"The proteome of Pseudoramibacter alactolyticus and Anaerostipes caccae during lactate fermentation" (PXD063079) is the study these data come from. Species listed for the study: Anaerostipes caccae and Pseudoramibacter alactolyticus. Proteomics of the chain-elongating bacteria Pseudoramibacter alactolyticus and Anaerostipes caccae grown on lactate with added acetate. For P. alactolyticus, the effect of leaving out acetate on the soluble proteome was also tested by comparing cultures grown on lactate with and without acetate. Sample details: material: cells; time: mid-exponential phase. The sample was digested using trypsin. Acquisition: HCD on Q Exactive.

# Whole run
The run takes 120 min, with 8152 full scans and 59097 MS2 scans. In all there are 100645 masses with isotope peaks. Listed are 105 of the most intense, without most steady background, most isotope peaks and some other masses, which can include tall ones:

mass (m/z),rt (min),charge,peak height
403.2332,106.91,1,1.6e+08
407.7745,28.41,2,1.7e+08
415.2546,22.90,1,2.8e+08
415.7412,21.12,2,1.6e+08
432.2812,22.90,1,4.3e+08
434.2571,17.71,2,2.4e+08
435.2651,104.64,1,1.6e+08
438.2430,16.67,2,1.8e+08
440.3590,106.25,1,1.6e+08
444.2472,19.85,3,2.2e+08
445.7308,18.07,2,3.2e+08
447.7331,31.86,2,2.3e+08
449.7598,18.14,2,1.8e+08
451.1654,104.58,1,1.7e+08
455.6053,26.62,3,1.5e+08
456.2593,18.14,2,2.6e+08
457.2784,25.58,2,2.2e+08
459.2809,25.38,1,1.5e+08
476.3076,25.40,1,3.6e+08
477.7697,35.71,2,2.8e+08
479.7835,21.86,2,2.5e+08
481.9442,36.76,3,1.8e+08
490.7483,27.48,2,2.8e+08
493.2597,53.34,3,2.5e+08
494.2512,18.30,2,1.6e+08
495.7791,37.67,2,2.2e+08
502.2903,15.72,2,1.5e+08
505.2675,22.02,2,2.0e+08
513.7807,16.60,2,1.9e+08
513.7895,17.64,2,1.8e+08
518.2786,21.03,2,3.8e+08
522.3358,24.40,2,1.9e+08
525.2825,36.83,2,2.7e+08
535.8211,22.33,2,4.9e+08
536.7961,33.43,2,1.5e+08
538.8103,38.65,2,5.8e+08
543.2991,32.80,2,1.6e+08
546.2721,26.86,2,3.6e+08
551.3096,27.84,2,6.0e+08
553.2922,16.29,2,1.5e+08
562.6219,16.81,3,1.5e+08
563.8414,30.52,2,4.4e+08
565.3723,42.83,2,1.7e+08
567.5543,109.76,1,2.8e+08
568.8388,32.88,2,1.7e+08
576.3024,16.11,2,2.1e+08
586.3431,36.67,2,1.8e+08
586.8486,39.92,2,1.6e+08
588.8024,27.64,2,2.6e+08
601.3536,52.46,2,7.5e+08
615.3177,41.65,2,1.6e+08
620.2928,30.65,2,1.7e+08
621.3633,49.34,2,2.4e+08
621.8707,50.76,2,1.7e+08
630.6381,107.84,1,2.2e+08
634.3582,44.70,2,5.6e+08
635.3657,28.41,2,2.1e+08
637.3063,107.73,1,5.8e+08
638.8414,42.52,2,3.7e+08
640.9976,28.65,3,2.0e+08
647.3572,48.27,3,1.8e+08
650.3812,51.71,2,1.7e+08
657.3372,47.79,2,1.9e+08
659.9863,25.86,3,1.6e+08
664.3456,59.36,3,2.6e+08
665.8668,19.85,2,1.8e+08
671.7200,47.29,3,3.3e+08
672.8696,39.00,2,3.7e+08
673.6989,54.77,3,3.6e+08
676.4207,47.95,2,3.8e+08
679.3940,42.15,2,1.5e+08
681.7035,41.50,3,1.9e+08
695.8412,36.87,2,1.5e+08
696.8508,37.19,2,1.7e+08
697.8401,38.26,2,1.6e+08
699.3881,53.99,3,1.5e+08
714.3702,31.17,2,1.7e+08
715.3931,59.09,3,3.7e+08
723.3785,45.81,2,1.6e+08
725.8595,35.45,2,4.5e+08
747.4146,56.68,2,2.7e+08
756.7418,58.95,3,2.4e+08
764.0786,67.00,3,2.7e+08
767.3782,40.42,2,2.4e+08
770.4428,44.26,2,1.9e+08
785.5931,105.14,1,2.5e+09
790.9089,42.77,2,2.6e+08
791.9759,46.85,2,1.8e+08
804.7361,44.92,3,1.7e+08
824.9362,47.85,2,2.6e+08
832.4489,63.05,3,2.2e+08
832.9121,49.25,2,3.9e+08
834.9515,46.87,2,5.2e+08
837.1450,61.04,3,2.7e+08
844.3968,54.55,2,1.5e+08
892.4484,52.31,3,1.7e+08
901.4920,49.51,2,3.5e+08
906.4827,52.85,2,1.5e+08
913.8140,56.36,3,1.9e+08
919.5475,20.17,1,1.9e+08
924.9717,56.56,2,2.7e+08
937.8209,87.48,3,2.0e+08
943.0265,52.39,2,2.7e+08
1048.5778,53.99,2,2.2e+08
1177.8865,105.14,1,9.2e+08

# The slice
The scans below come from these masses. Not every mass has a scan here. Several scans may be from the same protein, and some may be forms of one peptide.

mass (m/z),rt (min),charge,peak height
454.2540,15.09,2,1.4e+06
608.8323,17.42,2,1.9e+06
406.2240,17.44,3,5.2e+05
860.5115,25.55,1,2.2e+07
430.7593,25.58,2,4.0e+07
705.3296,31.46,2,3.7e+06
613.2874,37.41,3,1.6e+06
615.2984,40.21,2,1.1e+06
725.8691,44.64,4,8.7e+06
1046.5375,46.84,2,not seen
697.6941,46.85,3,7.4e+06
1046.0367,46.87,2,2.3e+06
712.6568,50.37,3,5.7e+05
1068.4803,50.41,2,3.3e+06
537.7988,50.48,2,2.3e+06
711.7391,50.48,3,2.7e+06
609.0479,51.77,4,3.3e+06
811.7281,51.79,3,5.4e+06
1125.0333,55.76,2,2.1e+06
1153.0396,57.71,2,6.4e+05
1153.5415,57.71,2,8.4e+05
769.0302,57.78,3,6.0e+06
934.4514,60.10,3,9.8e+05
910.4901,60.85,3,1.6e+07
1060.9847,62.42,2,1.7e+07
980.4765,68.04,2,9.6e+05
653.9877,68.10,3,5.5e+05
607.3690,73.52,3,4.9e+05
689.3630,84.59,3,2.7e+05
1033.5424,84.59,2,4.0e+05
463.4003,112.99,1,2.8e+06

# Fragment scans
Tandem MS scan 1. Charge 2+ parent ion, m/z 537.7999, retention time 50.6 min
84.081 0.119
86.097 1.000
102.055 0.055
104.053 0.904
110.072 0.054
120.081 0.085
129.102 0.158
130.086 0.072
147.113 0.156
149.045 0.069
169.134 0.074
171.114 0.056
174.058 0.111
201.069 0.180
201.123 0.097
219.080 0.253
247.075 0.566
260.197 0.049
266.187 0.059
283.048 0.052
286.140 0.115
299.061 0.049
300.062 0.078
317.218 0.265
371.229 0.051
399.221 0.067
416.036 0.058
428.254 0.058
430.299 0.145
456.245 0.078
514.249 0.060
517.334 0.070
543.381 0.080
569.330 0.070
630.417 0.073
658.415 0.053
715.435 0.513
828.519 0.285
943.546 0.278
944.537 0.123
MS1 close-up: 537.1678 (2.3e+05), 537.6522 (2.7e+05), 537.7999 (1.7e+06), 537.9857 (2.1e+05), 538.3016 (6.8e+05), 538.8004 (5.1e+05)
Matches:
* MDIGDIIGIK (0.99)
Ion assignments:
84.081 0.119 (Imm-K-NH3)
86.097 1.000 (Imm-L/I)
102.055 0.055 (unassigned)
104.053 0.904 (Imm-M)
110.072 0.054 (unassigned)
120.081 0.085 (unassigned)
129.102 0.158 (y1-H2O+)
130.086 0.072 (y1-NH3+)
147.113 0.156 (y1+)
149.045 0.069 (unassigned)
169.134 0.074 (unassigned)
171.114 0.056 (internal IG)
174.058 0.111 (unassigned)
201.069 0.180 (unassigned)
201.123 0.097 (unassigned)
219.080 0.253 (a2+)
247.075 0.566 (b2+)
260.197 0.049 (y2+)
266.187 0.059 (unassigned)
283.048 0.052 (unassigned)
286.140 0.115 (internal DIG)
299.061 0.049 (unassigned)
300.062 0.078 (unassigned)
317.218 0.265 (y3+)
371.229 0.051 (unassigned)
399.221 0.067 (internal IGDI)
416.036 0.058 (unassigned)
428.254 0.058 (unassigned)
430.299 0.145 (y4+)
456.245 0.078 (unassigned)
514.249 0.060 (unassigned)
517.334 0.070 (unassigned)
543.381 0.080 (y5+)
569.330 0.070 (unassigned)
630.417 0.073 (unassigned)
658.415 0.053 (y6+)
715.435 0.513 (y7+)
828.519 0.285 (y8+)
943.546 0.278 (y9+)
944.537 0.123 (unassigned)

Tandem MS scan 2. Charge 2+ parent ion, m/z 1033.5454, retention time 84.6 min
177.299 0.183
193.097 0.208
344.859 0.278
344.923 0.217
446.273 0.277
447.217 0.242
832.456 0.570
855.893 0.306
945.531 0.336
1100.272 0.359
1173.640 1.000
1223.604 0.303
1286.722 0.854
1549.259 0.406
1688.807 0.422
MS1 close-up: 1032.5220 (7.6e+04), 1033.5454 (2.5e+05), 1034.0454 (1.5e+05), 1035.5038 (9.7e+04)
Matches:
* GYEETTVLDIISELGGLTR (0.90)
Ion assignments:
177.299 0.183 (unassigned)
193.097 0.208 (a2+)
344.859 0.278 (unassigned)
344.923 0.217 (unassigned)
446.273 0.277 (y4+)
447.217 0.242 (unassigned)
832.456 0.570 (y8+)
855.893 0.306 (unassigned)
945.531 0.336 (y9+)
1100.272 0.359 (unassigned)
1173.640 1.000 (y11+)
1223.604 0.303 (unassigned)
1286.722 0.854 (y12+)
1549.259 0.406 (unassigned)
1688.807 0.422 (unassigned)

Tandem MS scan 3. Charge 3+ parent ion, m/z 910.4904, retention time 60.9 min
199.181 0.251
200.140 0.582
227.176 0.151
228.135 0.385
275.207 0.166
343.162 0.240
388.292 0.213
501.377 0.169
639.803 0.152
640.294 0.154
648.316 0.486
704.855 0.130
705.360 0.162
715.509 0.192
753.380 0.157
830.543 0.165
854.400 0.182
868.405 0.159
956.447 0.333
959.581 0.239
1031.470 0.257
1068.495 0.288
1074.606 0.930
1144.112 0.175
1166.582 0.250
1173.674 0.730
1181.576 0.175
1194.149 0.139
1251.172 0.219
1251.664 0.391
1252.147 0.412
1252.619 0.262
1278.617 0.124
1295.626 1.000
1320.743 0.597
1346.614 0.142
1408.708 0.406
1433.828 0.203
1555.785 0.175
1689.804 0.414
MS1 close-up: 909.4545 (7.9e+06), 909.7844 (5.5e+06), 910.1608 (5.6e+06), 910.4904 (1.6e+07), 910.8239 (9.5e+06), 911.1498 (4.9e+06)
Matches:
* NLDVNERDPLEIFVDEDTIILKK picked at isotope +1 (0.99)
Ion assignments:
199.181 0.251 (internal II-CO)
200.140 0.582 (a2+)
227.176 0.151 (internal II)
228.135 0.385 (b2+)
275.207 0.166 (y2+)
343.162 0.240 (b3+)
388.292 0.213 (y3+)
501.377 0.169 (y4+)
639.803 0.152 (b11-NH3++)
640.294 0.154 (unassigned)
648.316 0.486 (b11++)
704.855 0.130 (b12++)
705.360 0.162 (b12++ 13C)
715.509 0.192 (y6+)
753.380 0.157 (unassigned)
830.543 0.165 (y7+)
854.400 0.182 (unassigned)
868.405 0.159 (unassigned)
956.447 0.333 (b8+)
959.581 0.239 (y8+)
1031.470 0.257 (unassigned)
1068.495 0.288 (unassigned)
1074.606 0.930 (y9+)
1144.112 0.175 (y19++)
1166.582 0.250 (b10+)
1173.674 0.730 (y10+)
1181.576 0.175 (unassigned)
1194.149 0.139 (unassigned)
1251.172 0.219 (y21++)
1251.664 0.391 (y21++ 13C)
1252.147 0.412 (unassigned)
1252.619 0.262 (unassigned)
1278.617 0.124 (unassigned)
1295.626 1.000 (b11+)
1320.743 0.597 (y11+)
1346.614 0.142 (unassigned)
1408.708 0.406 (b12+)
1433.828 0.203 (y12+)
1555.785 0.175 (b13+)
1689.804 0.414 (unassigned)

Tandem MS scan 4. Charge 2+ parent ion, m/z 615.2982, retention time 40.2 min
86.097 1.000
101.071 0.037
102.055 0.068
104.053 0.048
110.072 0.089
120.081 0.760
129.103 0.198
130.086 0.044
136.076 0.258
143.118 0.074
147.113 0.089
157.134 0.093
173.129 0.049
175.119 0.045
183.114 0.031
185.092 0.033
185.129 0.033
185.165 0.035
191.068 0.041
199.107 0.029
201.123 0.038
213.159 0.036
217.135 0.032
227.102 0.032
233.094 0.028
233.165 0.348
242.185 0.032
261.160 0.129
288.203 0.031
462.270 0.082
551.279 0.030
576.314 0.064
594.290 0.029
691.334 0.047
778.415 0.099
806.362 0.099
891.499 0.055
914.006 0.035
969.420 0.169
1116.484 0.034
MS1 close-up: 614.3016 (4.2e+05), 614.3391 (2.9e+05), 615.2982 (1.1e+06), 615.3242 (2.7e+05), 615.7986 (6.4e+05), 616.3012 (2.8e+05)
Matches:
* LFYDDNPFAK (0.99)
Ion assignments:
86.097 1.000 (Imm-L/I)
101.071 0.037 (unassigned)
102.055 0.068 (unassigned)
104.053 0.048 (unassigned)
110.072 0.089 (unassigned)
120.081 0.760 (Imm-F)
129.103 0.198 (y1-H2O+)
130.086 0.044 (y1-NH3+)
136.076 0.258 (Imm-Y)
143.118 0.074 (unassigned)
147.113 0.089 (y1+)
157.134 0.093 (unassigned)
173.129 0.049 (unassigned)
175.119 0.045 (unassigned)
183.114 0.031 (unassigned)
185.092 0.033 (unassigned)
185.129 0.033 (unassigned)
185.165 0.035 (unassigned)
191.068 0.041 (unassigned)
199.107 0.029 (unassigned)
201.123 0.038 (y2-NH3+)
213.159 0.036 (unassigned)
217.135 0.032 (unassigned)
227.102 0.032 (unassigned)
233.094 0.028 (unassigned)
233.165 0.348 (a2+)
242.185 0.032 (unassigned)
261.160 0.129 (b2+)
288.203 0.031 (unassigned)
462.270 0.082 (y4+)
551.279 0.030 (unassigned)
576.314 0.064 (y5+)
594.290 0.029 (unassigned)
691.334 0.047 (y6+)
778.415 0.099 (unassigned)
806.362 0.099 (y7+)
891.499 0.055 (unassigned)
914.006 0.035 (unassigned)
969.420 0.169 (y8+)
1116.484 0.034 (y9+)

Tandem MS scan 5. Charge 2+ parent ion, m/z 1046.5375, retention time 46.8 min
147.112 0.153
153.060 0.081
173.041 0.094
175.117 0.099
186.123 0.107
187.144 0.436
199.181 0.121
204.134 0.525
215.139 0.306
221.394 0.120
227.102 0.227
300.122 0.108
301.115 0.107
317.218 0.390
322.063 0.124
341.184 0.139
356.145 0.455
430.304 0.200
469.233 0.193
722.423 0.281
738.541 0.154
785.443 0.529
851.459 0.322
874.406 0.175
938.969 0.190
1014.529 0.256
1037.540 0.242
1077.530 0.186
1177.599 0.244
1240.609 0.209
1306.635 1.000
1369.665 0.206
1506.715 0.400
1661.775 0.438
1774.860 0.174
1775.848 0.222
Matches:
* TILSGIHEYYEPEELIGK picked at isotope +1 (0.99)
Ion assignments:
147.112 0.153 (y1+)
153.060 0.081 (unassigned)
173.041 0.094 (unassigned)
175.117 0.099 (unassigned)
186.123 0.107 (y2-H2O+)
187.144 0.436 (a2+)
199.181 0.121 (unassigned)
204.134 0.525 (y2+)
215.139 0.306 (b2+)
221.394 0.120 (unassigned)
227.102 0.227 (internal EP)
300.122 0.108 (unassigned)
301.115 0.107 (unassigned)
317.218 0.390 (y3+)
322.063 0.124 (unassigned)
341.184 0.139 (unassigned)
356.145 0.455 (internal EPE)
430.304 0.200 (y4+)
469.233 0.193 (internal PEEL)
722.423 0.281 (b7+)
738.541 0.154 (unassigned)
785.443 0.529 (y7+)
851.459 0.322 (b8+)
874.406 0.175 (unassigned)
938.969 0.190 (y16++)
1014.529 0.256 (b9+)
1037.540 0.242 (p-NH3++)
1077.530 0.186 (unassigned)
1177.599 0.244 (b10+)
1240.609 0.209 (y10+)
1306.635 1.000 (b11+)
1369.665 0.206 (y11+)
1506.715 0.400 (y12+)
1661.775 0.438 (b14+)
1774.860 0.174 (b15+)
1775.848 0.222 (unassigned)

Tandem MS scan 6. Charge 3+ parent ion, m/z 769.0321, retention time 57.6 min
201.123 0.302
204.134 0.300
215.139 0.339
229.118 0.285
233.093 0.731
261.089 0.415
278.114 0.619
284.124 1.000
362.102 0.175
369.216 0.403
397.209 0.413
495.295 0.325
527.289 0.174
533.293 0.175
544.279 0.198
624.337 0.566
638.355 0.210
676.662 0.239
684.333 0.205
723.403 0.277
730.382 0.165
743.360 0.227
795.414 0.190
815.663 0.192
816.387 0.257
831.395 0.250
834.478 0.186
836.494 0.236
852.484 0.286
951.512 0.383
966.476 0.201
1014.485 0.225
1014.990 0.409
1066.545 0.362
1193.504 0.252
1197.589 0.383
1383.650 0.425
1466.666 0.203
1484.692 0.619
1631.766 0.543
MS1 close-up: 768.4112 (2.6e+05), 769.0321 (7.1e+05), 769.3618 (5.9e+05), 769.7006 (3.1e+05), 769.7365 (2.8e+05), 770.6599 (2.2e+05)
Matches:
* YNPADIFTGEMDDLVEYKGK (0.99)
Ion assignments:
201.123 0.302 (internal DI-CO)
204.134 0.300 (y2+)
215.139 0.339 (unassigned)
229.118 0.285 (internal DI)
233.093 0.731 (unassigned)
261.089 0.415 (b2-NH3+)
278.114 0.619 (b2+)
284.124 1.000 (internal PAD)
362.102 0.175 (internal MDD)
369.216 0.403 (unassigned)
397.209 0.413 (internal PADI)
495.295 0.325 (y4+)
527.289 0.174 (unassigned)
533.293 0.175 (unassigned)
544.279 0.198 (internal PADIF)
624.337 0.566 (y5+)
638.355 0.210 (unassigned)
676.662 0.239 (y18+++)
684.333 0.205 (unassigned)
723.403 0.277 (y6+)
730.382 0.165 (unassigned)
743.360 0.227 (unassigned)
795.414 0.190 (unassigned)
815.663 0.192 (unassigned)
816.387 0.257 (y14++)
831.395 0.250 (unassigned)
834.478 0.186 (unassigned)
836.494 0.236 (y7+)
852.484 0.286 (unassigned)
951.512 0.383 (y8+)
966.476 0.201 (unassigned)
1014.485 0.225 (y18++)
1014.990 0.409 (y18++ 13C)
1066.545 0.362 (y9+)
1193.504 0.252 (unassigned)
1197.589 0.383 (y10+)
1383.650 0.425 (y12+)
1466.666 0.203 (unassigned)
1484.692 0.619 (y13+)
1631.766 0.543 (y14+)

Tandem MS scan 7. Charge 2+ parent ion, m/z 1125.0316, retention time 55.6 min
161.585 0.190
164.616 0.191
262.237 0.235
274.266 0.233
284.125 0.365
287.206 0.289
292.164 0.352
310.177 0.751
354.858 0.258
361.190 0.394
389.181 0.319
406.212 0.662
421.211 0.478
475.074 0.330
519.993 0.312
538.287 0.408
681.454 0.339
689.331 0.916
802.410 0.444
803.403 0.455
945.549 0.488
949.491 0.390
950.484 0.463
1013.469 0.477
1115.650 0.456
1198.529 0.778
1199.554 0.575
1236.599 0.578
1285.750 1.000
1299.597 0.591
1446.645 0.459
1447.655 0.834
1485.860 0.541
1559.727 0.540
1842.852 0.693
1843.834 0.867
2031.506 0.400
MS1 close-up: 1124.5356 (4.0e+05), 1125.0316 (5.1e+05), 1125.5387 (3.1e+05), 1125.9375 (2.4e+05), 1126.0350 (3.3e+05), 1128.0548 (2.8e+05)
Matches:
* KYNPADIFTGEMDDLVEYK picked at isotope +1 (0.99)
Ion assignments:
161.585 0.190 (unassigned)
164.616 0.191 (unassigned)
262.237 0.235 (unassigned)
274.266 0.233 (unassigned)
284.125 0.365 (internal PAD)
287.206 0.289 (unassigned)
292.164 0.352 (b2+)
310.177 0.751 (y2+)
354.858 0.258 (unassigned)
361.190 0.394 (unassigned)
389.181 0.319 (b3-NH3+)
406.212 0.662 (b3+)
421.211 0.478 (y3-H2O+)
475.074 0.330 (unassigned)
519.993 0.312 (unassigned)
538.287 0.408 (y4+)
681.454 0.339 (unassigned)
689.331 0.916 (b6+)
802.410 0.444 (b7+)
803.403 0.455 (unassigned)
945.549 0.488 (unassigned)
949.491 0.390 (b8+)
950.484 0.463 (unassigned)
1013.469 0.477 (unassigned)
1115.650 0.456 (unassigned)
1198.529 0.778 (y10+)
1199.554 0.575 (unassigned)
1236.599 0.578 (b11+)
1285.750 1.000 (unassigned)
1299.597 0.591 (y11+)
1446.645 0.459 (y12+)
1447.655 0.834 (y12+ 13C)
1485.860 0.541 (unassigned)
1559.727 0.540 (y13+)
1842.852 0.693 (y16+)
1843.834 0.867 (unassigned)
2031.506 0.400 (unassigned)

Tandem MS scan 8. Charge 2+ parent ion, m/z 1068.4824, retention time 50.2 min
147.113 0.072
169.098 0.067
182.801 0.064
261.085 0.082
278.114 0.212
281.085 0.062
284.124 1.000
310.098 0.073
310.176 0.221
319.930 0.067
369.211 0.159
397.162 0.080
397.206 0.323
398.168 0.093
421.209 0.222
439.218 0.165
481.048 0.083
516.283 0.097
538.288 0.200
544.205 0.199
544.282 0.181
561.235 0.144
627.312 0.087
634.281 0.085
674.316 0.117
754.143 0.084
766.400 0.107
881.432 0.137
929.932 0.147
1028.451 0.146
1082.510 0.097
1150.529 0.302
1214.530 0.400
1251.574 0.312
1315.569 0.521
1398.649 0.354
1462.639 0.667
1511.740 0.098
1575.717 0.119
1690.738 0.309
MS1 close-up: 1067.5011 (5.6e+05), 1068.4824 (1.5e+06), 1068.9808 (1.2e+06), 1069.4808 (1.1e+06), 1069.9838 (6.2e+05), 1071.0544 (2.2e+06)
Relative to scan 6, the neutral mass is about 169.12 Da lighter. The peaks in common include that scan's b2+. Shifted by that mass, divided by the ion's charge: that scan's y10+ to 1028.451 (y8+ here), y12+ to 1214.530 (y10+ here), y13+ to 1315.569 (y11+ here), y14+ to 1462.639 (y12+ here), y18++ to 929.932 (y16++ here).
Matches:
* YNPADIFTGEM[Oxidation]DDLVEYK (0.99)
Ion assignments:
147.113 0.072 (y1+)
169.098 0.067 (internal PA)
182.801 0.064 (unassigned)
261.085 0.082 (b2-NH3+)
278.114 0.212 (b2+)
281.085 0.062 (unassigned)
284.124 1.000 (internal PAD)
310.098 0.073 (unassigned)
310.176 0.221 (y2+)
319.930 0.067 (unassigned)
369.211 0.159 (unassigned)
397.162 0.080 (unassigned)
397.206 0.323 (internal PADI)
398.168 0.093 (internal NPAD)
421.209 0.222 (y3-H2O+)
439.218 0.165 (y3+)
481.048 0.083 (unassigned)
516.283 0.097 (unassigned)
538.288 0.200 (y4+)
544.205 0.199 (b5-NH3+)
544.282 0.181 (unassigned)
561.235 0.144 (b5+)
627.312 0.087 (unassigned)
634.281 0.085 (unassigned)
674.316 0.117 (b6+)
754.143 0.084 (unassigned)
766.400 0.107 (y6+)
881.432 0.137 (y7+)
929.932 0.147 (y16++)
1028.451 0.146 (y8+)
1082.510 0.097 (unassigned)
1150.529 0.302 (y10-CH4SO+)
1214.530 0.400 (y10+)
1251.574 0.312 (y11-CH4SO+)
1315.569 0.521 (y11+)
1398.649 0.354 (y12-CH4SO+)
1462.639 0.667 (y12+)
1511.740 0.098 (unassigned)
1575.717 0.119 (y13+)
1690.738 0.309 (y14+)

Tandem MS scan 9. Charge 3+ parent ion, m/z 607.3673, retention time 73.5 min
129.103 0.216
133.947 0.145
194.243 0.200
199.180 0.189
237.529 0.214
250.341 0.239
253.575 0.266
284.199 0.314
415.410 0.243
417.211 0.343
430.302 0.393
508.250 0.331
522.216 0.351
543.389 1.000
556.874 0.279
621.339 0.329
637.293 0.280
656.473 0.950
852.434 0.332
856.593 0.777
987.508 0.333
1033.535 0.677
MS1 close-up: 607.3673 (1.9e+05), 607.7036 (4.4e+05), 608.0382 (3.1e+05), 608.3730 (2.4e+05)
Matches:
* LGAEHIETLSLLLGLLK (0.90)
Ion assignments:
129.103 0.216 (y1-H2O+)
133.947 0.145 (unassigned)
194.243 0.200 (unassigned)
199.180 0.189 (unassigned)
237.529 0.214 (unassigned)
250.341 0.239 (unassigned)
253.575 0.266 (unassigned)
284.199 0.314 (internal LLG)
415.410 0.243 (unassigned)
417.211 0.343 (b8-H2O++)
430.302 0.393 (y4+)
508.250 0.331 (b5+)
522.216 0.351 (unassigned)
543.389 1.000 (y5+)
556.874 0.279 (unassigned)
621.339 0.329 (b6+)
637.293 0.280 (unassigned)
656.473 0.950 (y6+)
852.434 0.332 (unassigned)
856.593 0.777 (y8+)
987.508 0.333 (unassigned)
1033.535 0.677 (b10-H2O+)

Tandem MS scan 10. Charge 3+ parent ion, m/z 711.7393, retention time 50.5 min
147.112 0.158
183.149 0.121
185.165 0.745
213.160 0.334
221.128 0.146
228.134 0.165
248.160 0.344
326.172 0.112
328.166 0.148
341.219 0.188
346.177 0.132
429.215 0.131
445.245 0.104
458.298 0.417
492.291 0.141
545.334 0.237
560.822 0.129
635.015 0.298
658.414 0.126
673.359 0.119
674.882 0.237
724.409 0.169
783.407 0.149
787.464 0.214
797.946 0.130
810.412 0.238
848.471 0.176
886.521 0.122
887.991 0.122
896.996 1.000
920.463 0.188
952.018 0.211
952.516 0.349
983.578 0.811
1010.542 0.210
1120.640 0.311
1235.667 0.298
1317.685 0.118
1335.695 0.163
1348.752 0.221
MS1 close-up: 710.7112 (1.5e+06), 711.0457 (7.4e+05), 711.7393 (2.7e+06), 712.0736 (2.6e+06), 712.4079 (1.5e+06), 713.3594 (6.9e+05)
Matches:
* LVQPTFVLDHPVEISPLTK (0.99)
Ion assignments:
147.112 0.158 (y1+)
183.149 0.121 (unassigned)
185.165 0.745 (a2+)
213.160 0.334 (b2+)
221.128 0.146 (unassigned)
228.134 0.165 (internal VQ)
248.160 0.344 (y2+)
326.172 0.112 (internal PVE)
328.166 0.148 (internal PTF-H2O)
341.219 0.188 (b3+)
346.177 0.132 (internal PTF)
429.215 0.131 (unassigned)
445.245 0.104 (internal PTFV)
458.298 0.417 (y4+)
492.291 0.141 (y9++)
545.334 0.237 (y5+)
560.822 0.129 (y10++)
635.015 0.298 (unassigned)
658.414 0.126 (y6+)
673.359 0.119 (internal PTFVLD)
674.882 0.237 (y12++)
724.409 0.169 (y13++)
783.407 0.149 (unassigned)
787.464 0.214 (y7+)
797.946 0.130 (y14++)
810.412 0.238 (unassigned)
848.471 0.176 (y15++)
886.521 0.122 (y8+)
887.991 0.122 (y16-H2O++)
896.996 1.000 (y16++)
920.463 0.188 (unassigned)
952.018 0.211 (y17-H2O++)
952.516 0.349 (y17-NH3++)
983.578 0.811 (y9+)
1010.542 0.210 (unassigned)
1120.640 0.311 (y10+)
1235.667 0.298 (y11+)
1317.685 0.118 (unassigned)
1335.695 0.163 (unassigned)
1348.752 0.221 (y12+)

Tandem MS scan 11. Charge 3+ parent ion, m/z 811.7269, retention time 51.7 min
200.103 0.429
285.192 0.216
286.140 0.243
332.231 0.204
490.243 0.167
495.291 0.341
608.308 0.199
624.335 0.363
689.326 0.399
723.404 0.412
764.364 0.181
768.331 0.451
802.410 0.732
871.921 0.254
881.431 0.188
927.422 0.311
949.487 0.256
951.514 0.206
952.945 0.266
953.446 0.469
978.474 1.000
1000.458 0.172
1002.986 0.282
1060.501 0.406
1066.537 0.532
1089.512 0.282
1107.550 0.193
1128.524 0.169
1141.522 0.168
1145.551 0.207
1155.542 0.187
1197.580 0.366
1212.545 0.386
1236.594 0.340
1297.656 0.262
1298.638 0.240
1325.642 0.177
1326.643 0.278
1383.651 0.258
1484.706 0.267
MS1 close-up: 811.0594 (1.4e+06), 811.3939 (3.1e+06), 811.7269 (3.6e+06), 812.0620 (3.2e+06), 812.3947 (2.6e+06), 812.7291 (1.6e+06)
Relative to scan 6, the neutral mass is about 128.08 Da heavier. Shared peaks include that scan's y4+, y5+, y6+, y8+, y9+, y10+, y12+ and y13+.
Matches:
* KYNPADIFTGEMDDLVEYKGK (0.99)
Ion assignments:
200.103 0.429 (unassigned)
285.192 0.216 (unassigned)
286.140 0.243 (unassigned)
332.231 0.204 (y3+)
490.243 0.167 (unassigned)
495.291 0.341 (y4+)
608.308 0.199 (unassigned)
624.335 0.363 (y5+)
689.326 0.399 (b6+)
723.404 0.412 (y6+)
764.364 0.181 (unassigned)
768.331 0.451 (unassigned)
802.410 0.732 (b7+)
871.921 0.254 (unassigned)
881.431 0.188 (unassigned)
927.422 0.311 (unassigned)
949.487 0.256 (b8+)
951.514 0.206 (y8+)
952.945 0.266 (unassigned)
953.446 0.469 (unassigned)
978.474 1.000 (unassigned)
1000.458 0.172 (unassigned)
1002.986 0.282 (unassigned)
1060.501 0.406 (unassigned)
1066.537 0.532 (y9+)
1089.512 0.282 (unassigned)
1107.550 0.193 (b10+)
1128.524 0.169 (unassigned)
1141.522 0.168 (unassigned)
1145.551 0.207 (unassigned)
1155.542 0.187 (unassigned)
1197.580 0.366 (y10+)
1212.545 0.386 (unassigned)
1236.594 0.340 (b11+)
1297.656 0.262 (unassigned)
1298.638 0.240 (unassigned)
1325.642 0.177 (unassigned)
1326.643 0.278 (unassigned)
1383.651 0.258 (y12+)
1484.706 0.267 (y13+)

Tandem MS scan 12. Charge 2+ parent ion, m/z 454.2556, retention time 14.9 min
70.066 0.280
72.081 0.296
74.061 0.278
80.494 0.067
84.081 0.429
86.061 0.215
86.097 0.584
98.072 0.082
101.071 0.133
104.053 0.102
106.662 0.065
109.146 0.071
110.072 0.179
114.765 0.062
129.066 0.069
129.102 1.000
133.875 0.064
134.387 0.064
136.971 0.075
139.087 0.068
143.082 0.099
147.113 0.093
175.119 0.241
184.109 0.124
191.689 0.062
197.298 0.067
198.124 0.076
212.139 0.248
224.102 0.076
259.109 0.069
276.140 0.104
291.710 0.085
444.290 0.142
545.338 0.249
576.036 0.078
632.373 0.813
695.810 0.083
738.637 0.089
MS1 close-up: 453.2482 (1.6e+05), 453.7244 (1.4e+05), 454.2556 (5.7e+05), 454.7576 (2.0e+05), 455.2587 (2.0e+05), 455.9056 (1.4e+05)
Matches:
* M[Oxidation]KSTGIVR (0.98)
Ion assignments:
70.066 0.280 (unassigned)
72.081 0.296 (Imm-V)
74.061 0.278 (Imm-T)
80.494 0.067 (unassigned)
84.081 0.429 (Imm-K-NH3)
86.061 0.215 (unassigned)
86.097 0.584 (Imm-L/I)
98.072 0.082 (unassigned)
101.071 0.133 (unassigned)
104.053 0.102 (Imm-M)
106.662 0.065 (unassigned)
109.146 0.071 (unassigned)
110.072 0.179 (unassigned)
114.765 0.062 (unassigned)
129.066 0.069 (unassigned)
129.102 1.000 (unassigned)
133.875 0.064 (unassigned)
134.387 0.064 (unassigned)
136.971 0.075 (unassigned)
139.087 0.068 (unassigned)
143.082 0.099 (unassigned)
147.113 0.093 (unassigned)
175.119 0.241 (y1+)
184.109 0.124 (unassigned)
191.689 0.062 (unassigned)
197.298 0.067 (unassigned)
198.124 0.076 (unassigned)
212.139 0.248 (b2-CH4SO+)
224.102 0.076 (b4-NH3++)
259.109 0.069 (b2-NH3+)
276.140 0.104 (b2+)
291.710 0.085 (unassigned)
444.290 0.142 (y4+)
545.338 0.249 (y5+)
576.036 0.078 (unassigned)
632.373 0.813 (y6+)
695.810 0.083 (unassigned)
738.637 0.089 (unassigned)

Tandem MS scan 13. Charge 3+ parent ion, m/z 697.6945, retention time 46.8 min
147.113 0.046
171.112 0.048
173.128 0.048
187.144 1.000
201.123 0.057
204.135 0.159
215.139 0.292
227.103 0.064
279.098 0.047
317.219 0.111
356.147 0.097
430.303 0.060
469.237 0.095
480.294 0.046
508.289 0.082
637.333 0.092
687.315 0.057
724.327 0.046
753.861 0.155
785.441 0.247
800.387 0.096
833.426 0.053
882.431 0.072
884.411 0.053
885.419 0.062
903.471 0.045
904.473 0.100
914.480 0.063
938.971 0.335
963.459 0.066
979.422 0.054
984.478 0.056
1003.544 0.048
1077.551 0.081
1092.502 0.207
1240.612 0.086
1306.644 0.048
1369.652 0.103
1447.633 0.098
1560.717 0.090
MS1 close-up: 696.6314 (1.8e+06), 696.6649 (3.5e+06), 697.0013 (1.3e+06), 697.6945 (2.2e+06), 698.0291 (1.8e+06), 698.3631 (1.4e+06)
Matches:
* TILSGIHEYYEPEELIGK (0.99)
Ion assignments:
147.113 0.046 (y1+)
171.112 0.048 (internal GI)
173.128 0.048 (internal LS-CO)
187.144 1.000 (a2+)
201.123 0.057 (internal LS)
204.135 0.159 (y2+)
215.139 0.292 (b2+)
227.103 0.064 (internal EP)
279.098 0.047 (unassigned)
317.219 0.111 (y3+)
356.147 0.097 (internal EPE)
430.303 0.060 (y4+)
469.237 0.095 (unassigned)
480.294 0.046 (unassigned)
508.289 0.082 (unassigned)
637.333 0.092 (unassigned)
687.315 0.057 (unassigned)
724.327 0.046 (unassigned)
753.861 0.155 (y12++)
785.441 0.247 (y7+)
800.387 0.096 (unassigned)
833.426 0.053 (unassigned)
882.431 0.072 (y15++)
884.411 0.053 (unassigned)
885.419 0.062 (unassigned)
903.471 0.045 (unassigned)
904.473 0.100 (unassigned)
914.480 0.063 (y8+)
938.971 0.335 (y16++)
963.459 0.066 (unassigned)
979.422 0.054 (unassigned)
984.478 0.056 (unassigned)
1003.544 0.048 (unassigned)
1077.551 0.081 (y9+)
1092.502 0.207 (unassigned)
1240.612 0.086 (y10+)
1306.644 0.048 (b11+)
1369.652 0.103 (y11+)
1447.633 0.098 (unassigned)
1560.717 0.090 (unassigned)

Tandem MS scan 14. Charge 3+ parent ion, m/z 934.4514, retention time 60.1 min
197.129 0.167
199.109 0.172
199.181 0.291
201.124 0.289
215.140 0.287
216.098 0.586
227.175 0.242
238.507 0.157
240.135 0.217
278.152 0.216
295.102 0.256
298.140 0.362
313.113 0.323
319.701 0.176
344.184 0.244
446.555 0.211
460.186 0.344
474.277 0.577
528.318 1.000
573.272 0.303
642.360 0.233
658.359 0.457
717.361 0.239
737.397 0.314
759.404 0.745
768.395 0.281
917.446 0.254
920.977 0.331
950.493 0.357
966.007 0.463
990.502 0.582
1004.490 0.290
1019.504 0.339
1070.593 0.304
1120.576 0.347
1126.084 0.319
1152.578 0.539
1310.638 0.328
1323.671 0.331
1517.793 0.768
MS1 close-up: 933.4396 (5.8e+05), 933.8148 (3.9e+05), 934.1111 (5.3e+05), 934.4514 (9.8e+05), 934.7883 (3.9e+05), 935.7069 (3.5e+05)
Matches: none found

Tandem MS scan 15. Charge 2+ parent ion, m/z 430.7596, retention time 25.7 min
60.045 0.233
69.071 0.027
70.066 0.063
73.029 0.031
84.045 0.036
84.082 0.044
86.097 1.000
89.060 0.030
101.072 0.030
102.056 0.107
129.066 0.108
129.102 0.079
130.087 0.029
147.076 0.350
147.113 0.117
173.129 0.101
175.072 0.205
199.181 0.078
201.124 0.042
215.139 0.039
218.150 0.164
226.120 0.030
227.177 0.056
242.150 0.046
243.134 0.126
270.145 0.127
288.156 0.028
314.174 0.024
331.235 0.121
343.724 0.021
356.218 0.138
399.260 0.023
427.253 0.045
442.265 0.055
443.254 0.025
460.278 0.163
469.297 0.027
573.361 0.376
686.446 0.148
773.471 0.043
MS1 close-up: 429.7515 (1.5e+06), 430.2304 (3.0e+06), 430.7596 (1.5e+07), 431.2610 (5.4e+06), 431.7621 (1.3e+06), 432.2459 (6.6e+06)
Matches:
* SSIIELAK (0.99)
Ion assignments:
60.045 0.233 (a1+)
69.071 0.027 (unassigned)
70.066 0.063 (unassigned)
73.029 0.031 (unassigned)
84.045 0.036 (Imm-E-H2O)
84.082 0.044 (Imm-K-NH3)
86.097 1.000 (Imm-L/I)
89.060 0.030 (unassigned)
101.072 0.030 (unassigned)
102.056 0.107 (Imm-E)
129.066 0.108 (unassigned)
129.102 0.079 (y1-H2O+)
130.087 0.029 (y1-NH3+)
147.076 0.350 (a2+)
147.113 0.117 (y1+)
173.129 0.101 (unassigned)
175.072 0.205 (b2+)
199.181 0.078 (internal II-CO)
201.124 0.042 (y2-NH3+)
215.139 0.039 (internal IE-CO)
218.150 0.164 (y2+)
226.120 0.030 (unassigned)
227.177 0.056 (internal II)
242.150 0.046 (unassigned)
243.134 0.126 (internal IE)
270.145 0.127 (b3-H2O+)
288.156 0.028 (b3+)
314.174 0.024 (internal ELA)
331.235 0.121 (y3+)
343.724 0.021 (y6++)
356.218 0.138 (internal IIE)
399.260 0.023 (unassigned)
427.253 0.045 (internal IELA)
442.265 0.055 (y4-H2O+)
443.254 0.025 (y4-NH3+)
460.278 0.163 (y4+)
469.297 0.027 (unassigned)
573.361 0.376 (y5+)
686.446 0.148 (y6+)
773.471 0.043 (y7+)

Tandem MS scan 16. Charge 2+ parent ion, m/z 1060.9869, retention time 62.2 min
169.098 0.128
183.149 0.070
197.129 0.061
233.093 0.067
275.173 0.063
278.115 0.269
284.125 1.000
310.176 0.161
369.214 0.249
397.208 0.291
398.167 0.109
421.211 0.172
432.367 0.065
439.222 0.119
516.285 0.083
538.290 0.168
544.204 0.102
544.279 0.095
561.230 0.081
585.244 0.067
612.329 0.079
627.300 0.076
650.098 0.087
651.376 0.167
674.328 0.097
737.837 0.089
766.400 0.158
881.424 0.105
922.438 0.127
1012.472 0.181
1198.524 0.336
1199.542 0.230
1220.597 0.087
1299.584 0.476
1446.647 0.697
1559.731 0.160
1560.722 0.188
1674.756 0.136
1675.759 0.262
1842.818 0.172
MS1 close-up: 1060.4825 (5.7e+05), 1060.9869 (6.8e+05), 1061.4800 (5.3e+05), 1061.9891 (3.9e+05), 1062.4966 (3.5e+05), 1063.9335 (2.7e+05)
Matches:
* YNPADIFTGEMDDLVEYK picked at isotope +1 (0.99)
Ion assignments:
169.098 0.128 (internal PA)
183.149 0.070 (unassigned)
197.129 0.061 (unassigned)
233.093 0.067 (unassigned)
275.173 0.063 (unassigned)
278.115 0.269 (b2+)
284.125 1.000 (internal PAD)
310.176 0.161 (y2+)
369.214 0.249 (unassigned)
397.208 0.291 (internal PADI)
398.167 0.109 (internal NPAD)
421.211 0.172 (y3-H2O+)
432.367 0.065 (unassigned)
439.222 0.119 (y3+)
516.285 0.083 (unassigned)
538.290 0.168 (y4+)
544.204 0.102 (b5-NH3+)
544.279 0.095 (internal PADIF)
561.230 0.081 (b5+)
585.244 0.067 (unassigned)
612.329 0.079 (unassigned)
627.300 0.076 (unassigned)
650.098 0.087 (unassigned)
651.376 0.167 (y5+)
674.328 0.097 (unassigned)
737.837 0.089 (unassigned)
766.400 0.158 (y6+)
881.424 0.105 (y7+)
922.438 0.127 (b8+)
1012.472 0.181 (y8+)
1198.524 0.336 (y10+)
1199.542 0.230 (unassigned)
1220.597 0.087 (unassigned)
1299.584 0.476 (y11+)
1446.647 0.697 (y12+)
1559.731 0.160 (y13+)
1560.722 0.188 (y13+ 13C)
1674.756 0.136 (y14+)
1675.759 0.262 (y14+ 13C)
1842.818 0.172 (y16+)

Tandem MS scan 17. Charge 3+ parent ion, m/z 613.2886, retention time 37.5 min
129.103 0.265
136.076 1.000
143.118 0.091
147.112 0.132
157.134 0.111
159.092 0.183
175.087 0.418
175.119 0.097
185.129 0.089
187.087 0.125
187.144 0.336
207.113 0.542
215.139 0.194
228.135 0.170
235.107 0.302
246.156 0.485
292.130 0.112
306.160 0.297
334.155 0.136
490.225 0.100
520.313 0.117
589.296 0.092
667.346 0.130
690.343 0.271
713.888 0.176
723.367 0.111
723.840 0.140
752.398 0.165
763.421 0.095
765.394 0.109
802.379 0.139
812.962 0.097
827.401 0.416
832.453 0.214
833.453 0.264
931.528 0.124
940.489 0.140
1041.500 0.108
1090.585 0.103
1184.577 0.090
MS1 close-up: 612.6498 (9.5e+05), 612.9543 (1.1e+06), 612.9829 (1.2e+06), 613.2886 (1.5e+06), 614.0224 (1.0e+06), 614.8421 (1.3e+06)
Matches:
* YAGVDFDEIHTVEDAR picked at isotope +1 (0.99)
Ion assignments:
129.103 0.265 (unassigned)
136.076 1.000 (Imm-Y)
143.118 0.091 (unassigned)
147.112 0.132 (unassigned)
157.134 0.111 (unassigned)
159.092 0.183 (unassigned)
175.087 0.418 (unassigned)
175.119 0.097 (y1+)
185.129 0.089 (unassigned)
187.087 0.125 (unassigned)
187.144 0.336 (unassigned)
207.113 0.542 (a2+)
215.139 0.194 (unassigned)
228.135 0.170 (internal AGV)
235.107 0.302 (b2+)
246.156 0.485 (y2+)
292.130 0.112 (b3+)
306.160 0.297 (unassigned)
334.155 0.136 (unassigned)
490.225 0.100 (y4+)
520.313 0.117 (unassigned)
589.296 0.092 (y5+)
667.346 0.130 (unassigned)
690.343 0.271 (y6+)
713.888 0.176 (unassigned)
723.367 0.111 (unassigned)
723.840 0.140 (y12++)
752.398 0.165 (unassigned)
763.421 0.095 (unassigned)
765.394 0.109 (unassigned)
802.379 0.139 (unassigned)
812.962 0.097 (unassigned)
827.401 0.416 (y7+)
832.453 0.214 (unassigned)
833.453 0.264 (unassigned)
931.528 0.124 (unassigned)
940.489 0.140 (y8+)
1041.500 0.108 (unassigned)
1090.585 0.103 (unassigned)
1184.577 0.090 (unassigned)

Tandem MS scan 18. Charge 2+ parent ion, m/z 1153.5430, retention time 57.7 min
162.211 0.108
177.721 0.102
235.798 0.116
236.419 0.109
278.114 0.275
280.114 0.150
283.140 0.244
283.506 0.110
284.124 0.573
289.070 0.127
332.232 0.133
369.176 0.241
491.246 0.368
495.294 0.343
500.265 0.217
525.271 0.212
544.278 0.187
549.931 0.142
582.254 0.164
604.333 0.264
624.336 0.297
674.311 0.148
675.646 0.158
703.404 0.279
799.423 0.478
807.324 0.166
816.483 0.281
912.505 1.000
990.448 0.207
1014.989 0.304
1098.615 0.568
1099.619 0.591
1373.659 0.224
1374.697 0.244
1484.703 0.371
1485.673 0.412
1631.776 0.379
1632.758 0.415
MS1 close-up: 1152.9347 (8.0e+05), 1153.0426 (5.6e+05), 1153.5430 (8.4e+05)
Matches:
* YNPADIFTGEMDDLVEYKGK picked at isotope +1 (0.90)
Ion assignments:
162.211 0.108 (unassigned)
177.721 0.102 (unassigned)
235.798 0.116 (unassigned)
236.419 0.109 (unassigned)
278.114 0.275 (b2+)
280.114 0.150 (unassigned)
283.140 0.244 (unassigned)
283.506 0.110 (unassigned)
284.124 0.573 (unassigned)
289.070 0.127 (unassigned)
332.232 0.133 (y3+)
369.176 0.241 (unassigned)
491.246 0.368 (unassigned)
495.294 0.343 (y4+)
500.265 0.217 (unassigned)
525.271 0.212 (unassigned)
544.278 0.187 (unassigned)
549.931 0.142 (unassigned)
582.254 0.164 (unassigned)
604.333 0.264 (unassigned)
624.336 0.297 (y5+)
674.311 0.148 (b6+)
675.646 0.158 (unassigned)
703.404 0.279 (unassigned)
799.423 0.478 (unassigned)
807.324 0.166 (unassigned)
816.483 0.281 (unassigned)
912.505 1.000 (unassigned)
990.448 0.207 (unassigned)
1014.989 0.304 (unassigned)
1098.615 0.568 (unassigned)
1099.619 0.591 (unassigned)
1373.659 0.224 (unassigned)
1374.697 0.244 (unassigned)
1484.703 0.371 (y13+)
1485.673 0.412 (unassigned)
1631.776 0.379 (y14+)
1632.758 0.415 (unassigned)

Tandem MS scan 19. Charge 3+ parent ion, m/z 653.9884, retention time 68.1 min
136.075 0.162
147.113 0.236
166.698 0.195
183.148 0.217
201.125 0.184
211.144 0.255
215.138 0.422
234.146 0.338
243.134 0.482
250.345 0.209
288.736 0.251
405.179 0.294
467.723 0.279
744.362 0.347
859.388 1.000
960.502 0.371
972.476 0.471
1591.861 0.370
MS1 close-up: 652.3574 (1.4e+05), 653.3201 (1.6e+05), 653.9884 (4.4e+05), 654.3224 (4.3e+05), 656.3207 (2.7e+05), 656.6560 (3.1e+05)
Matches:
* IEPLFEQMIDFDTFSK (0.90)
Ion assignments:
136.075 0.162 (unassigned)
147.113 0.236 (y1+)
166.698 0.195 (unassigned)
183.148 0.217 (internal PL-CO)
201.125 0.184 (unassigned)
211.144 0.255 (internal PL)
215.138 0.422 (a2+)
234.146 0.338 (y2+)
243.134 0.482 (b2+)
250.345 0.209 (unassigned)
288.736 0.251 (unassigned)
405.179 0.294 (internal FEQ)
467.723 0.279 (unassigned)
744.362 0.347 (y6+)
859.388 1.000 (y7+)
960.502 0.371 (unassigned)
972.476 0.471 (y8+)
1591.861 0.370 (unassigned)

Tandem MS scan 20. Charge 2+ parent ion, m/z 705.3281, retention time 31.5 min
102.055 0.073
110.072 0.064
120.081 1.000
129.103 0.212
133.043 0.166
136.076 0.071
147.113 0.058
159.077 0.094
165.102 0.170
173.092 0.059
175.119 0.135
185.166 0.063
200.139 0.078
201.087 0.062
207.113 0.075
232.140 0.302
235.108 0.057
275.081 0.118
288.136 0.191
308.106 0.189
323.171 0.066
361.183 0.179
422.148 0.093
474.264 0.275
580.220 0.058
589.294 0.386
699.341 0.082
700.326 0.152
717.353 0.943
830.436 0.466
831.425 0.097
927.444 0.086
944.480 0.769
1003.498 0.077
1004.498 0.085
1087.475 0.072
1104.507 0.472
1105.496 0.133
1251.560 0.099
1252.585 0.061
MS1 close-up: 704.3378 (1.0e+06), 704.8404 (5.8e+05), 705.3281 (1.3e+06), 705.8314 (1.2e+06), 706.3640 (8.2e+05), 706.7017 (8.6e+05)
Matches:
* ASFC[Carbamidomethyl]NIQDLEGR (0.99)
Ion assignments:
102.055 0.073 (Imm-E)
110.072 0.064 (unassigned)
120.081 1.000 (Imm-F)
129.103 0.212 (unassigned)
133.043 0.166 (Imm-C(cam))
136.076 0.071 (unassigned)
147.113 0.058 (unassigned)
159.077 0.094 (b2+)
165.102 0.170 (unassigned)
173.092 0.059 (unassigned)
175.119 0.135 (y1+)
185.166 0.063 (unassigned)
200.139 0.078 (unassigned)
201.087 0.062 (unassigned)
207.113 0.075 (internal SF-CO)
232.140 0.302 (y2+)
235.108 0.057 (internal SF)
275.081 0.118 (internal C[Carbamidomethyl]N)
288.136 0.191 (b3-H2O+)
308.106 0.189 (internal FC[Carbamidomethyl])
323.171 0.066 (unassigned)
361.183 0.179 (y3+)
422.148 0.093 (internal FC[Carbamidomethyl]N)
474.264 0.275 (y4+)
580.220 0.058 (b5+)
589.294 0.386 (y5+)
699.341 0.082 (y6-H2O+)
700.326 0.152 (y6-NH3+)
717.353 0.943 (y6+)
830.436 0.466 (y7+)
831.425 0.097 (unassigned)
927.444 0.086 (y8-NH3+)
944.480 0.769 (y8+)
1003.498 0.077 (unassigned)
1004.498 0.085 (unassigned)
1087.475 0.072 (y9-NH3+)
1104.507 0.472 (y9+)
1105.496 0.133 (unassigned)
1251.560 0.099 (unassigned)
1252.585 0.061 (unassigned)

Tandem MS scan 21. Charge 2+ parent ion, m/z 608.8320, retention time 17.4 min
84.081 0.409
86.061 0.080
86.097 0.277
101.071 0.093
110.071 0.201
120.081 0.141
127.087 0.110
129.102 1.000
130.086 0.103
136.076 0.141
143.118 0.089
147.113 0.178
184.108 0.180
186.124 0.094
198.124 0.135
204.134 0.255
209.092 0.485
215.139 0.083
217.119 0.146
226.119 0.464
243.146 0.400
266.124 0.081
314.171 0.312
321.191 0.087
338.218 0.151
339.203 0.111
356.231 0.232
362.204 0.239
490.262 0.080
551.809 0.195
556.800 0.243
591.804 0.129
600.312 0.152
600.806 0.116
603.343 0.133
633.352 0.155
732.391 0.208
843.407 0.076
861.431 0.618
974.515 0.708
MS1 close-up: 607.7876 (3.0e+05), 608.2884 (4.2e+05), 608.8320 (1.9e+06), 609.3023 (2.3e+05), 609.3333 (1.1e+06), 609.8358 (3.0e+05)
Matches:
* NKLEELQSAGK (0.99)
Ion assignments:
84.081 0.409 (Imm-K-NH3)
86.061 0.080 (unassigned)
86.097 0.277 (Imm-L/I)
101.071 0.093 (Imm-Q)
110.071 0.201 (unassigned)
120.081 0.141 (unassigned)
127.087 0.110 (unassigned)
129.102 1.000 (y1-H2O+)
130.086 0.103 (y1-NH3+)
136.076 0.141 (unassigned)
143.118 0.089 (unassigned)
147.113 0.178 (y1+)
184.108 0.180 (unassigned)
186.124 0.094 (y2-H2O+)
198.124 0.135 (unassigned)
204.134 0.255 (y2+)
209.092 0.485 (unassigned)
215.139 0.083 (unassigned)
217.119 0.146 (unassigned)
226.119 0.464 (b2-NH3+)
243.146 0.400 (b2+)
266.124 0.081 (unassigned)
314.171 0.312 (unassigned)
321.191 0.087 (unassigned)
338.218 0.151 (b3-H2O+)
339.203 0.111 (b3-NH3+)
356.231 0.232 (b3+)
362.204 0.239 (y4+)
490.262 0.080 (y5+)
551.809 0.195 (y10++)
556.800 0.243 (unassigned)
591.804 0.129 (unassigned)
600.312 0.152 (p-NH3++)
600.806 0.116 (unassigned)
603.343 0.133 (y6+)
633.352 0.155 (unassigned)
732.391 0.208 (y7+)
843.407 0.076 (unassigned)
861.431 0.618 (y8+)
974.515 0.708 (y9+)

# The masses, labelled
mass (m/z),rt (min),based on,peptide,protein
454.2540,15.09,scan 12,M[Oxidation]KSTGIVR,"Transcriptional regulator, AbrB family (B0MFK5)"
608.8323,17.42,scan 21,NKLEELQSAGK,lysS
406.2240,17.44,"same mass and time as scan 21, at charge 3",NKLEELQSAGK,lysS
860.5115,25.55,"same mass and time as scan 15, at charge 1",SSIIELAK,"Transcriptional regulator, AbrB family (B0MFK5)"
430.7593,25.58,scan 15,SSIIELAK,"Transcriptional regulator, AbrB family (B0MFK5)"
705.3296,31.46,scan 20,ASFC[Carbamidomethyl]NIQDLEGR,lysS
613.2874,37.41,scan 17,YAGVDFDEIHTVEDAR picked at isotope +1,lysS
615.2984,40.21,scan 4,LFYDDNPFAK,"Transcriptional regulator, TetR family (B0MDE2)"
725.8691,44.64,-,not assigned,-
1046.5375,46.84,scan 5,TILSGIHEYYEPEELIGK picked at isotope +1,lysS
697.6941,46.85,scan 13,TILSGIHEYYEPEELIGK,lysS
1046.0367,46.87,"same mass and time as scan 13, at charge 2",TILSGIHEYYEPEELIGK,lysS
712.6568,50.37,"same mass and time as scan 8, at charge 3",YNPADIFTGEM[Oxidation]DDLVEYK,"Transcriptional regulator, AbrB family (B0MFK5)"
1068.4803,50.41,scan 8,YNPADIFTGEM[Oxidation]DDLVEYK,"Transcriptional regulator, AbrB family (B0MFK5)"
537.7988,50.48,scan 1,MDIGDIIGIK,lysS
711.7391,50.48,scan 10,LVQPTFVLDHPVEISPLTK,lysS
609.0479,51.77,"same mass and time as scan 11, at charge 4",KYNPADIFTGEMDDLVEYKGK,"Transcriptional regulator, AbrB family (B0MFK5)"
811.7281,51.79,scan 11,KYNPADIFTGEMDDLVEYKGK,"Transcriptional regulator, AbrB family (B0MFK5)"
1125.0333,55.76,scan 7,KYNPADIFTGEMDDLVEYK picked at isotope +1,"Transcriptional regulator, AbrB family (B0MFK5)"
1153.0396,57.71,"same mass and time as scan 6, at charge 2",YNPADIFTGEMDDLVEYKGK,"Transcriptional regulator, AbrB family (B0MFK5)"
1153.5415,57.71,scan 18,YNPADIFTGEMDDLVEYKGK picked at isotope +1,"Transcriptional regulator, AbrB family (B0MFK5)"
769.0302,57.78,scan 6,YNPADIFTGEMDDLVEYKGK,"Transcriptional regulator, AbrB family (B0MFK5)"
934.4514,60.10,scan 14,not assigned,-
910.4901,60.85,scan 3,NLDVNERDPLEIFVDEDTIILKK picked at isotope +1,"Transcriptional regulator, AbrB family (B0MFK5)"
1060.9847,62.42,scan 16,YNPADIFTGEMDDLVEYK picked at isotope +1,"Transcriptional regulator, AbrB family (B0MFK5)"
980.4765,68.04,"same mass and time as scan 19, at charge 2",IEPLFEQMIDFDTFSK,lysS
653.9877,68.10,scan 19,IEPLFEQMIDFDTFSK,lysS
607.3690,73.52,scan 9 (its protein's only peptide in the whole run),LGAEHIETLSLLLGLLK,ATPase family associated with various cellular activities (AAA) (B0MGP4) (rests on one peptide)
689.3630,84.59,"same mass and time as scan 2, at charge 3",GYEETTVLDIISELGGLTR,"Transcriptional regulator, TetR family (B0MDE2)"
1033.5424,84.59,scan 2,GYEETTVLDIISELGGLTR,"Transcriptional regulator, TetR family (B0MDE2)"
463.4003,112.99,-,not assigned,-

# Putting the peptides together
- Scans 1, 5, 10, 13, 17, 19, 20 and 21: 7 peptides of Lysine--tRNA ligase (lysS, B0M9C2, Anaerostipes caccae). These scans cover residues 17-27, 71-82, 103-112, 323-338, 370-388, 520-535 and 569-586 of its 637 residues.
- Scans 2 and 4: 2 peptides of Transcriptional regulator, TetR family (ANACAC_01585, B0MDE2, Anaerostipes caccae). These scans cover residues 30-48 and 69-78 of its 217 residues.
- Scans 3, 6, 7, 8, 11, 12, 15, 16 and 18: 7 peptides of Transcriptional regulator, AbrB family (ANACAC_02541, B0MFK5, Anaerostipes caccae). These scans cover residues 1-8, 25-67 and 72-79 of its 87 residues.